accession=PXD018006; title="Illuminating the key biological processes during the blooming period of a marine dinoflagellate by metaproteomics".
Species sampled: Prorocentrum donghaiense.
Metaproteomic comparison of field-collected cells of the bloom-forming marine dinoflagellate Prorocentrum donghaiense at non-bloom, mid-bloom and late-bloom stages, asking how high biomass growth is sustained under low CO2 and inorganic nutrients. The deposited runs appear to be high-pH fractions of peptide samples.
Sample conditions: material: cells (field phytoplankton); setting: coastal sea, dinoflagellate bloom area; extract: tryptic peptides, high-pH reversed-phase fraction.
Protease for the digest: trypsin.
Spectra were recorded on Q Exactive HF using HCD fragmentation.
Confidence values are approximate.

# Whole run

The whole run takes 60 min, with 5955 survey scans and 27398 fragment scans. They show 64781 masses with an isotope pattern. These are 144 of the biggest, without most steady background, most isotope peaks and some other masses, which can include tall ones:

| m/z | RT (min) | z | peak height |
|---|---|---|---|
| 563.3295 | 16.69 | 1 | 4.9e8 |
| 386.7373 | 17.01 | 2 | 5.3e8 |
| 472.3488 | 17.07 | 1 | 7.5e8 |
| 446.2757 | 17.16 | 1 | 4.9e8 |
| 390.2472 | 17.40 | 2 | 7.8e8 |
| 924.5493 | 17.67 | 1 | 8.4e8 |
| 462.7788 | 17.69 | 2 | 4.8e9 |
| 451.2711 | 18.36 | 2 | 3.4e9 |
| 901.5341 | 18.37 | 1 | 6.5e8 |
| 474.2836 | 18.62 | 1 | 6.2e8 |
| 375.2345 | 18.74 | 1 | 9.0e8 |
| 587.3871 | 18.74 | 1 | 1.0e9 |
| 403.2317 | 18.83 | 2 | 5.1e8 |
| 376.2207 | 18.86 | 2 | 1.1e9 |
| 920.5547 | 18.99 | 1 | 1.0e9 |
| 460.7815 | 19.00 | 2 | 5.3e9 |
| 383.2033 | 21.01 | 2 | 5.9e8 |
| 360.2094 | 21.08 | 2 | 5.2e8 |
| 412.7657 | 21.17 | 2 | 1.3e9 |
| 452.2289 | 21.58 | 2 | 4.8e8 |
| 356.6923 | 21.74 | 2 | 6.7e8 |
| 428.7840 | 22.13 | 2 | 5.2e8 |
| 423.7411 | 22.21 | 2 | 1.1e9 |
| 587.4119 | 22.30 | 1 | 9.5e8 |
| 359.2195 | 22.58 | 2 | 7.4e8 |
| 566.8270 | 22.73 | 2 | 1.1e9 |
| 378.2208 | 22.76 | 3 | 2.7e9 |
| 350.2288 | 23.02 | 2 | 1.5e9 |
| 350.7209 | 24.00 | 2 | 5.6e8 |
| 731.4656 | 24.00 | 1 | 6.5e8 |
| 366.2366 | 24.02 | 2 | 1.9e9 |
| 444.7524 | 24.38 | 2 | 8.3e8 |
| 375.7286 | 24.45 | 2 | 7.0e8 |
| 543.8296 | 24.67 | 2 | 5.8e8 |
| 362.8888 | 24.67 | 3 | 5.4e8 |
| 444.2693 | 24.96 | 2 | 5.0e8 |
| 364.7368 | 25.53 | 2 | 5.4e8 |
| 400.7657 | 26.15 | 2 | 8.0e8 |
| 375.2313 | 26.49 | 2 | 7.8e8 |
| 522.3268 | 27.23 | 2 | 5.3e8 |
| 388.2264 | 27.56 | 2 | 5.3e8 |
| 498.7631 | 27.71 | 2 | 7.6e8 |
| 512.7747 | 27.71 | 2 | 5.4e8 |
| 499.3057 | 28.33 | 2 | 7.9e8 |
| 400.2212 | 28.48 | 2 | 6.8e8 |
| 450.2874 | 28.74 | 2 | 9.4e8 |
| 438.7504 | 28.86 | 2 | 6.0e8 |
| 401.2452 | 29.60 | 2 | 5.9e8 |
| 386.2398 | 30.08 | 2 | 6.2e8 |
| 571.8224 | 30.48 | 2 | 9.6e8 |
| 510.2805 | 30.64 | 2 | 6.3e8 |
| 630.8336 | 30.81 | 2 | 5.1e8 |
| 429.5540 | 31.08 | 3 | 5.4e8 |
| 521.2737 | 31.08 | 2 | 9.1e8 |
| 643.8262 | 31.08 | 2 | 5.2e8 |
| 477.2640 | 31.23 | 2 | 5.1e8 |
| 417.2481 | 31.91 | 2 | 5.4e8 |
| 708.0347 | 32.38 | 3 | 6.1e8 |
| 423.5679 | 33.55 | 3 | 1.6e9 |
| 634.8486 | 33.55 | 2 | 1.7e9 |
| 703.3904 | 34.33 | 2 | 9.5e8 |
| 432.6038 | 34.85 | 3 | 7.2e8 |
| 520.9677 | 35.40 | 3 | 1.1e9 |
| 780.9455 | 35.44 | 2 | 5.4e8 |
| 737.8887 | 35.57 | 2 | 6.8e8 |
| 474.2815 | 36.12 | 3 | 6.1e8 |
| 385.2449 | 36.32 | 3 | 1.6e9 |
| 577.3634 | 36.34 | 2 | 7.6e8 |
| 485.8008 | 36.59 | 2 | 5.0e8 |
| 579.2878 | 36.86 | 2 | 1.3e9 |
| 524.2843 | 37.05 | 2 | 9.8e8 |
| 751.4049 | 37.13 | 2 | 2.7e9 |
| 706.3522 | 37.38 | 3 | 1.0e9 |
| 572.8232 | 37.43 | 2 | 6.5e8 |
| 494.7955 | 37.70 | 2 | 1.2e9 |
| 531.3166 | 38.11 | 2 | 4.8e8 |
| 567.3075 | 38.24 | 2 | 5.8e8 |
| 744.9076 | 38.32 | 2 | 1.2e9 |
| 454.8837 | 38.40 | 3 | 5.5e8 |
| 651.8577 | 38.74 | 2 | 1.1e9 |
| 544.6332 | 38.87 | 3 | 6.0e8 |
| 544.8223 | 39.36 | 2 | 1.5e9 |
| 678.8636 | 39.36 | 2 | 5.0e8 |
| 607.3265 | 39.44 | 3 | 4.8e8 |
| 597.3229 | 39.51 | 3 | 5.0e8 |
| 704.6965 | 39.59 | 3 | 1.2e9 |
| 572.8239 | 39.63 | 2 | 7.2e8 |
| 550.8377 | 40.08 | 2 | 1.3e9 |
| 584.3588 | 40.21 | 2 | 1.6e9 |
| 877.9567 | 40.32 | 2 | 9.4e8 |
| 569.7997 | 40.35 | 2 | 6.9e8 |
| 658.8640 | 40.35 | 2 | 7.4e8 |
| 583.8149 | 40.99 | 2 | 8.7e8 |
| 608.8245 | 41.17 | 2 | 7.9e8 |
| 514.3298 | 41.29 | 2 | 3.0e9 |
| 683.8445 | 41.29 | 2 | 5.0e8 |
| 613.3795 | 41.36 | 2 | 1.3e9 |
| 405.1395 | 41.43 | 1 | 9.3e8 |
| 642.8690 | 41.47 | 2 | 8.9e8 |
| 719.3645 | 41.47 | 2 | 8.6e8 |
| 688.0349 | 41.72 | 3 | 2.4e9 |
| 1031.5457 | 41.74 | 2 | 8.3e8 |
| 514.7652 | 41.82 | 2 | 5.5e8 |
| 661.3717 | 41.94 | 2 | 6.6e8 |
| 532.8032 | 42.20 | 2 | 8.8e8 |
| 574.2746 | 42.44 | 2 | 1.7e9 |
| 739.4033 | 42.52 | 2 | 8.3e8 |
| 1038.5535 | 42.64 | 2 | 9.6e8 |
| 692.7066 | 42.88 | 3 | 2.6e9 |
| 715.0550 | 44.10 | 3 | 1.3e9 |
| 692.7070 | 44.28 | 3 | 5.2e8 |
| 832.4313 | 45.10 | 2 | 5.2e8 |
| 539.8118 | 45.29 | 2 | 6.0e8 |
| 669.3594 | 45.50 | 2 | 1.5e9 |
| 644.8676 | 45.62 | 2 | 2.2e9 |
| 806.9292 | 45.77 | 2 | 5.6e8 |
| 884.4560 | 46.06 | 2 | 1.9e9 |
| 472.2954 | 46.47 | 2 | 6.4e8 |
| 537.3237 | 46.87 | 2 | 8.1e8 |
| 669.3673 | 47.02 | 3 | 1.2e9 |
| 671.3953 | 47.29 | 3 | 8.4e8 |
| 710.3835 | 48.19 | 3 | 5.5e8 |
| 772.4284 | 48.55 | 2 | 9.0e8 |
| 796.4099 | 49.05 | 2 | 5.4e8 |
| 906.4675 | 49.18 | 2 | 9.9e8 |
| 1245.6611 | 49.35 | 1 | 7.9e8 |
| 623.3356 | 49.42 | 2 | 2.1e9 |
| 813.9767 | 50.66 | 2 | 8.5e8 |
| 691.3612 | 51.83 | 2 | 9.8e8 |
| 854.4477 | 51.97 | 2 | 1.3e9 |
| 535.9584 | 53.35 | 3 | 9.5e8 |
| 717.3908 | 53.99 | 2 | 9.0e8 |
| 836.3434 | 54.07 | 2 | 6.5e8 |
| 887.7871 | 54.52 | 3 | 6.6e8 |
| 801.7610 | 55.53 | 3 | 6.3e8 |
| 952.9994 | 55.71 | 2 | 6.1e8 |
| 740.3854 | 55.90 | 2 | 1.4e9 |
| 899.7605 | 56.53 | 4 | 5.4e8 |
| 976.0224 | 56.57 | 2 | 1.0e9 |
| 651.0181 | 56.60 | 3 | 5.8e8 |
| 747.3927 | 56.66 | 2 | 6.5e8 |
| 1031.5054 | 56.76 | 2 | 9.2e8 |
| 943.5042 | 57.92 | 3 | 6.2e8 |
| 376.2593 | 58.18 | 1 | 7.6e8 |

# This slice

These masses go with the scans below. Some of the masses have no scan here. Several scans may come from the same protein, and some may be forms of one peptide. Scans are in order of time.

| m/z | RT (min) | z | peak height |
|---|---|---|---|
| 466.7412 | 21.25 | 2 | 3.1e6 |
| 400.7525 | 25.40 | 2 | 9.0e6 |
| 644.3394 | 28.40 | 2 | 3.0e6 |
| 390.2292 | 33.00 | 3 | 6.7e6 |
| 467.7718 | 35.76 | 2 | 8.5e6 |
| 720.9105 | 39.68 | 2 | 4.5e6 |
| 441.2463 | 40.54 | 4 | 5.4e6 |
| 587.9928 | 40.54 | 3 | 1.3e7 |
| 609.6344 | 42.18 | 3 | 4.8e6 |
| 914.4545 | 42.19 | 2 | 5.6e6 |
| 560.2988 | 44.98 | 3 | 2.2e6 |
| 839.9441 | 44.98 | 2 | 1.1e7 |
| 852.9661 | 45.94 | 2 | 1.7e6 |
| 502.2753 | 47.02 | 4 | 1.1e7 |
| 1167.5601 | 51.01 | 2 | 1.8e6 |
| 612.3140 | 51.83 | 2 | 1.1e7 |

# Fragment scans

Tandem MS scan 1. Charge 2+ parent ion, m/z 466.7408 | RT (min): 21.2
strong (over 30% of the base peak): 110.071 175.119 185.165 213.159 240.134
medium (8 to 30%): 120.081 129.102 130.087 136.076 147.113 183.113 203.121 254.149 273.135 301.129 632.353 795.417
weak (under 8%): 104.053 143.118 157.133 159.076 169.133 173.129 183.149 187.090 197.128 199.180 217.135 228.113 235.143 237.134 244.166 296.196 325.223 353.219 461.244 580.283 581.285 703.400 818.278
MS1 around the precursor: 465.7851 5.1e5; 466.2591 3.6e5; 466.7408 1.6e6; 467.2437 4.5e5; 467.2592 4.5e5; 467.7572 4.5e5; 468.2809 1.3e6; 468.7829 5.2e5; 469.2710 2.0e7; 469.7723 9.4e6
Annotation: y1 +R at 175.119; y5 at 632.353; y6 +Y at 795.417; b2 +HY at 301.129; a2 at 273.135; VL-CO internal at 185.165; VL internal at 213.159; M immonium at 104.053; H immonium at 110.071; Y immonium at 136.076
Proposed peptides: {"HYMNVLR": 0.90}
From: Protein kinase domain-containing protein (PCOR1329_LOCUS47157, A0ABN9UBV2, Prorocentrum cordatum)

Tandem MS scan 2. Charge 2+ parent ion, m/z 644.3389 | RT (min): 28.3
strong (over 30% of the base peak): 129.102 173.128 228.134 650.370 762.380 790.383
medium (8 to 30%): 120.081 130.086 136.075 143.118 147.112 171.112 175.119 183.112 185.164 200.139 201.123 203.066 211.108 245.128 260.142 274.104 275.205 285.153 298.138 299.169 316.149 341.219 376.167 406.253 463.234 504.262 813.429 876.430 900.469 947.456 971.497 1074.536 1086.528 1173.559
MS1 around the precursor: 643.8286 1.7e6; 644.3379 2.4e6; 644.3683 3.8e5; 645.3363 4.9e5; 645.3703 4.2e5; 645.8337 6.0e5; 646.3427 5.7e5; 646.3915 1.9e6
Annotation: y1 +K at 147.112; y4 +GMQ at 463.234; y7 +PTT at 762.380; y8 +N at 876.430; y9 +A at 947.456; b2 +LN at 228.134; b3 +I at 341.219; y1-H2O at 129.102; y1-NH3 at 130.086; b2-NH3 at 211.108; a2 at 200.139; NIA internal at 299.169
Proposed peptides: {"LNIANPTTGMQK": 0.99}
From: 40S ribosomal protein S6 (PCOR1329_LOCUS43724, A0ABN9TZ32, Prorocentrum cordatum)

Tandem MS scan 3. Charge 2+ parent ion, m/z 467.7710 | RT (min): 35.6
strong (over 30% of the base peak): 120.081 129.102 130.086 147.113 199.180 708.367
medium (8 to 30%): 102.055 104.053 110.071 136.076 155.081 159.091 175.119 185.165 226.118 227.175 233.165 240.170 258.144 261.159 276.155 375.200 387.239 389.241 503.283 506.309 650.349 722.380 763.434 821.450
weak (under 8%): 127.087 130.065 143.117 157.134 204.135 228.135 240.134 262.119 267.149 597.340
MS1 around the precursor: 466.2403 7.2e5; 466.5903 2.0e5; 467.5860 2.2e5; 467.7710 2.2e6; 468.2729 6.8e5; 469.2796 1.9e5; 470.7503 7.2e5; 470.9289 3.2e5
Annotation: y1 +K at 147.113; y2 +E at 276.155; y3 +L at 389.241; y4 +N at 503.283; y5 +F at 650.349; y6 +L at 763.434; y1-H2O at 129.102; y1-NH3 at 130.086; y2-H2O at 258.144; LFN internal at 375.200; E immonium at 102.055; F immonium at 120.081
Proposed peptides: {"[+43.0058]-KLFNLEK": 0.55, "K[+43.0058]LFNLEK": 0.35}
Too few site-determining ions to place the modification firmly.
From: 40S ribosomal protein S6 (PCOR1329_LOCUS43724, A0ABN9TZ32, Prorocentrum cordatum)

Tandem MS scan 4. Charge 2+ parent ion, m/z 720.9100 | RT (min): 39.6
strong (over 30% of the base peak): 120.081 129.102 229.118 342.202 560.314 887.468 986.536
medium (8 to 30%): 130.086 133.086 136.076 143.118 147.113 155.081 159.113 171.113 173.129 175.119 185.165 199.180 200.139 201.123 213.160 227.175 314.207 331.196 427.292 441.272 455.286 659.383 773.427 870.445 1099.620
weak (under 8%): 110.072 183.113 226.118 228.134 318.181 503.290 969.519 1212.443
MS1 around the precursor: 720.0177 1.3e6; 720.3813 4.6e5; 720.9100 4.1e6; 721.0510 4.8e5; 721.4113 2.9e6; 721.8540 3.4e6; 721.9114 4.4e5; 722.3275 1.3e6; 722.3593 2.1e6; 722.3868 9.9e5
Annotation: y1 +R at 175.119; y4 +TNL at 503.290; y5 +G at 560.314; y6 +V at 659.383; y7 +N at 773.427; y8 +N at 887.468; y9 +V at 986.536; y10 +L at 1099.620; b2 +LD at 229.118; b3 +I at 342.202; b4 +L at 455.286; y8-NH3 at 870.445; y9-NH3 at 969.519; a2 at 201.123; a3 at 314.207; a4 at 427.292; LV-CO internal at 185.165; IL-CO internal at 199.180; NL-CO internal at 200.139; LV internal at 213.160; IL internal at 227.175; NL internal at 228.134; DILV internal at 441.272
Proposed peptides: {"LDILVNNVGTNLR": 0.99}
From: Uncharacterized protein (PCOR1329_LOCUS36375, A0ABN9T8Y0, Prorocentrum cordatum)

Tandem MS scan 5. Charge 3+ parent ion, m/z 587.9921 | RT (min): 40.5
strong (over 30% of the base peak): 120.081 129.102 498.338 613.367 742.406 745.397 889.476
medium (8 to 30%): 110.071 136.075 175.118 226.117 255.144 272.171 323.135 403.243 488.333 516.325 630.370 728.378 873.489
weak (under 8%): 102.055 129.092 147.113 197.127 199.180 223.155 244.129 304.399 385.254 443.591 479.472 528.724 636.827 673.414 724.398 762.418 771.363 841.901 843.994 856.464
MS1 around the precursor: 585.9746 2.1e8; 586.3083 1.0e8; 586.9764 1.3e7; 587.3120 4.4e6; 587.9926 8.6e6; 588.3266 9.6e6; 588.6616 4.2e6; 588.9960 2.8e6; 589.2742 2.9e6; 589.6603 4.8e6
Annotation: y1 +R at 175.118; y2 +P at 272.171; y3 +I at 385.254; y4 +L at 498.338; y5 +D at 613.367; y6 +E at 742.406; y7 +F at 889.476; b3 +RVF at 403.243; b4 +I at 516.325; b5 +N at 630.370; b6 +D at 745.397; b7 +K at 873.489; y2-NH3 at 255.144; y6-H2O at 724.398; b7-NH3 at 856.464; a4 at 488.333; DK internal at 244.129; E immonium at 102.055
Proposed peptides: {"RVFINDKFEDLIPR": 0.99}
From: Histidine kinase/HSP90-like ATPase domain-containing protein (PCOR1329_LOCUS72176, A0ABN9X1L7, Prorocentrum cordatum)

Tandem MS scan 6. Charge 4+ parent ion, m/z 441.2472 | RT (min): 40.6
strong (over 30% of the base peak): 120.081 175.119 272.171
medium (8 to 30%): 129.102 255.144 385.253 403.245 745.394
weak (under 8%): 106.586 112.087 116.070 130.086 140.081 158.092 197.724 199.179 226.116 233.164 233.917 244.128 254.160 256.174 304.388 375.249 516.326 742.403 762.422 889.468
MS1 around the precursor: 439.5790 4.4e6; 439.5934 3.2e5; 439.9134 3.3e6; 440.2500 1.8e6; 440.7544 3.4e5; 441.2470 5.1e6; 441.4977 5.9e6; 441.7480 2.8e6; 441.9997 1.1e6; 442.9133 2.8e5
Same neutral mass as scan 5, in a different charge state and at about the same time. Shared peaks include that scan's b3, b4, b6, y1, y2, y3, y6 and y7.
Annotation: y1 +R at 175.119; y2 +P at 272.171; y3 +I at 385.253; y6 +EDL at 742.403; y7 +F at 889.468; b2 +RV at 256.174; b3 +F at 403.245; b4 +I at 516.326; b6 +ND at 745.394; y1-NH3 at 158.092; y2-H2O at 254.160; y2-NH3 at 255.144; b2-NH3 2+ at 120.081; a3 at 375.249; DK internal at 244.128; R-NH3 immonium at 112.087
Proposed peptides: {"RVFINDKFEDLIPR": 0.99}
From: Histidine kinase/HSP90-like ATPase domain-containing protein (PCOR1329_LOCUS72176, A0ABN9X1L7, Prorocentrum cordatum)

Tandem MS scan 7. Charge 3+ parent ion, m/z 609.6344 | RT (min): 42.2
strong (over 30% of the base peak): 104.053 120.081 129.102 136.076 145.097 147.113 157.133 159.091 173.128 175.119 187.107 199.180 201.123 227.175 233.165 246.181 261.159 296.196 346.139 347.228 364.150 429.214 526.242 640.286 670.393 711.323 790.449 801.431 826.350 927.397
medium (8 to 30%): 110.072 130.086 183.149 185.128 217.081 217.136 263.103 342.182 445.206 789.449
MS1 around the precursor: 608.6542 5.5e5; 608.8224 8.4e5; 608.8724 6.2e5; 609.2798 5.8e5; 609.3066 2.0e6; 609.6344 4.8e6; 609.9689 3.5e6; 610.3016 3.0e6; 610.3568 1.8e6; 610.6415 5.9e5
Annotation: y1 +R at 175.119; y4 +GMY at 526.242; y5 +N at 640.286; y6 +A at 711.323; y7 +D at 826.350; y8 +T at 927.397; b5 at 670.393; b6 +M at 801.431; IWE internal at 429.214; M immonium at 104.053; Y immonium at 136.076; W immonium at 159.091
Proposed peptides: {"KIWELMVTDANGMYR": 0.99}
From: RNA-binding protein Tab2-like N-terminal domain-containing protein (PCOR1329_LOCUS57332, A0ABN9VET0, Prorocentrum cordatum)

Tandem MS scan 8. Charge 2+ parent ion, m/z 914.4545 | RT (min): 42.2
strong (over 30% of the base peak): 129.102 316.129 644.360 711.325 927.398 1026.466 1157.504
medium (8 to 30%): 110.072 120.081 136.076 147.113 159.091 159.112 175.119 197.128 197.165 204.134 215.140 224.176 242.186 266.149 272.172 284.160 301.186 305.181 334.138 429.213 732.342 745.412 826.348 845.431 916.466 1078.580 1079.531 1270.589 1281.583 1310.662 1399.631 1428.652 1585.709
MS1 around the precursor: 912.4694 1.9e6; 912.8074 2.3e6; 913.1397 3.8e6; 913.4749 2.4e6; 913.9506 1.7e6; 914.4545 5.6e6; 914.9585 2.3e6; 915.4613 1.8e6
Annotation: y1 +R at 175.119; y6 at 711.325; y7 +D at 826.348; y8 +T at 927.398; y9 +V at 1026.466; y10 +M at 1157.504; y11 +L at 1270.589; y12 +E at 1399.631; y13 +W at 1585.709; b2 +KI at 242.186; b2-H2O at 224.176; IWE internal at 429.213; Y immonium at 136.076; W immonium at 159.091
Proposed peptides: {"KIWELMVTDANGMYR isolated at M+1": 0.99}
From: RNA-binding protein Tab2-like N-terminal domain-containing protein (PCOR1329_LOCUS57332, A0ABN9VET0, Prorocentrum cordatum)

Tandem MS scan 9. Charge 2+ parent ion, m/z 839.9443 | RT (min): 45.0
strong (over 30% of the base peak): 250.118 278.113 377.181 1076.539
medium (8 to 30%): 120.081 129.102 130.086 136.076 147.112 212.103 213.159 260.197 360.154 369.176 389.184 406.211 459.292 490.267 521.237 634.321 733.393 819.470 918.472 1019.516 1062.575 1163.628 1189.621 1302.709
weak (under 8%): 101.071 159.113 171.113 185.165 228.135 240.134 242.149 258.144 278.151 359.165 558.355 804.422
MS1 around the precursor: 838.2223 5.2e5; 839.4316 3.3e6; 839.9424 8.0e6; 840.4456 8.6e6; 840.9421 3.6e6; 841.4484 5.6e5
Annotation: y1 +K at 147.112; y2 +M at 278.151; y3 +Q at 406.211; y4 +D at 521.237; y5 +I at 634.321; y6 +V at 733.393; y7 +A at 804.422; y8 +N at 918.472; y9 +T at 1019.516; y10 +G at 1076.539; y11 +L at 1189.621; y12 +L at 1302.709; b2 +NY at 278.113; b3 +V at 377.181; b4 +L at 490.267; y1-H2O at 129.102; y1-NH3 at 130.086; y3-NH3 at 389.184; b3-NH3 at 360.154; a2 at 250.118; LG internal at 171.113; VL-CO internal at 185.165; VL internal at 213.159; Q immonium at 101.071; Y immonium at 136.076
Proposed peptides: {"NYVLLGTNAVIDQMK": 0.99}
From: B30.2/SPRY domain-containing protein (PCOR1329_LOCUS58342, A0ABN9VIH8, Prorocentrum cordatum)

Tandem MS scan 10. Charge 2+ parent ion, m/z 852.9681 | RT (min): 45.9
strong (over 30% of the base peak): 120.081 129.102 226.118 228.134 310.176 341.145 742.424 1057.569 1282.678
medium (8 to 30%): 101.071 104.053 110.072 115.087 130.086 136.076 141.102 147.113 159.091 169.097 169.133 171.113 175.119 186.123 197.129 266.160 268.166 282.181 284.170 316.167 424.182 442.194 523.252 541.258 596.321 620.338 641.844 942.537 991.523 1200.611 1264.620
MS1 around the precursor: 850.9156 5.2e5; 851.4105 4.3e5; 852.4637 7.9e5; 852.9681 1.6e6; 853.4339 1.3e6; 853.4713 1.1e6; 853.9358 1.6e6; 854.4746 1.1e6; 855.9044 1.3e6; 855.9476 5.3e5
Annotation: y1 +K at 147.113; y2 +H at 284.170; y6 at 742.424; y8 +TV at 942.537; y9 +D at 1057.569; y11 +PQ at 1282.678; y11 2+ at 641.844; b3 +[-17.0265]-QVV at 310.176; y1-H2O at 129.102; y1-NH3 at 130.086; y2-H2O at 266.160; a3 at 282.181; VP-CO internal at 169.133; VP internal at 197.129; PQ internal at 226.118; PQD internal at 341.145; PQDT internal at 442.194; PQDTV internal at 541.258; PFTLH internal at 596.321; Q immonium at 101.071; H immonium at 110.072; F immonium at 120.081
Proposed peptides: {"[-17.0265]-QVVLPQDTVPFTLHK": 0.99}
From: Endonuclease/exonuclease/phosphatase domain-containing protein (PCOR1329_LOCUS27251, A0ABN9S7Q5, Prorocentrum cordatum)

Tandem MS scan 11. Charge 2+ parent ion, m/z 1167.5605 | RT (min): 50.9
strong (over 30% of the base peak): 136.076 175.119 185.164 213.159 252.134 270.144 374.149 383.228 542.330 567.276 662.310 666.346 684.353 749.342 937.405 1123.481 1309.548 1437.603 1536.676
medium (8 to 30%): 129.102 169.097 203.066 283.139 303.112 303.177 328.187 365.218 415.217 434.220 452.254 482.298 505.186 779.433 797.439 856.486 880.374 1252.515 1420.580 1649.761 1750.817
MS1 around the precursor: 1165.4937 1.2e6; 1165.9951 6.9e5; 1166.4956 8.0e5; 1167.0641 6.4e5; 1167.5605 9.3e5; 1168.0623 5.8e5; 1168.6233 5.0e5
Annotation: y1 +R at 175.119; y2 +Q at 303.177; y3 +M at 434.220; y5 +PM at 662.310; y6 +S at 749.342; y7 +M at 880.374; y8 +G at 937.405; y9 +W at 1123.481; y10 +E at 1252.515; y11 +G at 1309.548; y12 +Q at 1437.603; y13 +V at 1536.676; y14 +L at 1649.761; y15 +T at 1750.817; b2 +LV at 213.159; b3 +D at 328.187; b4 +S at 415.217; b7 +PAT at 684.353; b8 +L at 797.439; y12-NH3 at 1420.580; b7-H2O at 666.346; b8-H2O at 779.433; a2 at 185.164; PA internal at 169.097; DS internal at 203.066; PAT-H2O internal at 252.134; PAT internal at 270.144; PATL internal at 383.228; PATLV internal at 482.298
Proposed peptides: {"LVDSPATLVQGEWGMSPMMQR isolated at M+1": 0.99}
From: Histidine kinase/HSP90-like ATPase domain-containing protein (PCOR1329_LOCUS72176, A0ABN9X1L7, Prorocentrum cordatum)

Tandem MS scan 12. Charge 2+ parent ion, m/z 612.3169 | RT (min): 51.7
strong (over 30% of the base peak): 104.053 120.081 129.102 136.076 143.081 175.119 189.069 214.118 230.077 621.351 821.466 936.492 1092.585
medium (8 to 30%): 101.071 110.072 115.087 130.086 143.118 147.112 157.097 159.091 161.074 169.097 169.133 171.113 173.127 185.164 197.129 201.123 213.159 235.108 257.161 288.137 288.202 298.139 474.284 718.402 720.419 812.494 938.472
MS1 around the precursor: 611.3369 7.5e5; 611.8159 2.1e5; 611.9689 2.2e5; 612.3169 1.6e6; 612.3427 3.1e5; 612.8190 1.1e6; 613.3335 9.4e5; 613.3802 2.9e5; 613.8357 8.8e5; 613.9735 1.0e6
Annotation: y1 +R at 175.119; y2 +L at 288.202; y3 +W at 474.284; y4 +F at 621.351; y5 +V at 720.419; y6 +T at 821.466; y7 +D at 936.492; y9 +GV at 1092.585; b2 +MG at 189.069; b3 +V at 288.137; a2 at 161.074; GV-CO internal at 129.102; GV internal at 157.097; TV-CO internal at 173.127; TV internal at 201.123; M immonium at 104.053; F immonium at 120.081; W immonium at 159.091
Proposed peptides: {"MGVDTVFWLR": 0.99}
From: XPG N-terminal domain-containing protein (PCOR1329_LOCUS36046, A0ABN9T6G6, Prorocentrum cordatum)

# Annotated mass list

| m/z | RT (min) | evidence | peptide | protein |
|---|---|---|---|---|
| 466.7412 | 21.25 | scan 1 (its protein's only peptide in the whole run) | HYMNVLR | Protein kinase domain-containing protein (A0ABN9UBV2) (rests on one peptide) |
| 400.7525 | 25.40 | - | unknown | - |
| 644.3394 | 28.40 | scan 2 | LNIANPTTGMQK | 40S ribosomal protein S6 (A0ABN9TZ32) |
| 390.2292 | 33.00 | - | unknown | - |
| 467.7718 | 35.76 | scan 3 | [+43.0058]-KLFNLEK (site uncertain) | 40S ribosomal protein S6 (A0ABN9TZ32) |
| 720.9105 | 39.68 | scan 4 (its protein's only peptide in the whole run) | LDILVNNVGTNLR | Uncharacterized protein (A0ABN9T8Y0) (rests on one peptide) |
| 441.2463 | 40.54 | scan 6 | RVFINDKFEDLIPR | Histidine kinase/HSP90-like ATPase domain-containing protein (A0ABN9X1L7) |
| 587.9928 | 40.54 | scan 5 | RVFINDKFEDLIPR | Histidine kinase/HSP90-like ATPase domain-containing protein (A0ABN9X1L7) |
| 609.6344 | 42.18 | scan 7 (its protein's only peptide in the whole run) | KIWELMVTDANGMYR | RNA-binding protein Tab2-like N-terminal domain-containing protein (A0ABN9VET0) (rests on one peptide) |
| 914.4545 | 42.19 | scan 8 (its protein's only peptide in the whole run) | KIWELMVTDANGMYR isolated at M+1 | RNA-binding protein Tab2-like N-terminal domain-containing protein (A0ABN9VET0) (rests on one peptide) |
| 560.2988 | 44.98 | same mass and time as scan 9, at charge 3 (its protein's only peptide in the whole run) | NYVLLGTNAVIDQMK | B30.2/SPRY domain-containing protein (A0ABN9VIH8) (rests on one peptide) |
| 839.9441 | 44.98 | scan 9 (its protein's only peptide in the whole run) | NYVLLGTNAVIDQMK | B30.2/SPRY domain-containing protein (A0ABN9VIH8) (rests on one peptide) |
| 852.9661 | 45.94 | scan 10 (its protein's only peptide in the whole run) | [-17.0265]-QVVLPQDTVPFTLHK | Endonuclease/exonuclease/phosphatase domain-containing protein (A0ABN9S7Q5) (rests on one peptide) |
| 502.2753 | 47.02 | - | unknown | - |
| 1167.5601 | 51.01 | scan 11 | LVDSPATLVQGEWGMSPMMQR isolated at M+1 | Histidine kinase/HSP90-like ATPase domain-containing protein (A0ABN9X1L7) |
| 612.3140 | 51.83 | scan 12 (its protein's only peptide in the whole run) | MGVDTVFWLR | XPG N-terminal domain-containing protein (A0ABN9T6G6) (rests on one peptide) |

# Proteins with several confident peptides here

- Scans 2 and 3: 2 peptides of 40S ribosomal protein S6 (PCOR1329_LOCUS43724, A0ABN9TZ32, Prorocentrum cordatum). These scans cover residues 3-14 and 143-149 of its 235 residues.
- Scans 5, 6 and 11: 2 peptides of Histidine kinase/HSP90-like ATPase domain-containing protein (PCOR1329_LOCUS72176, A0ABN9X1L7, Prorocentrum cordatum). These scans cover residues 879-892 and 1105-1125 of its 1226 residues.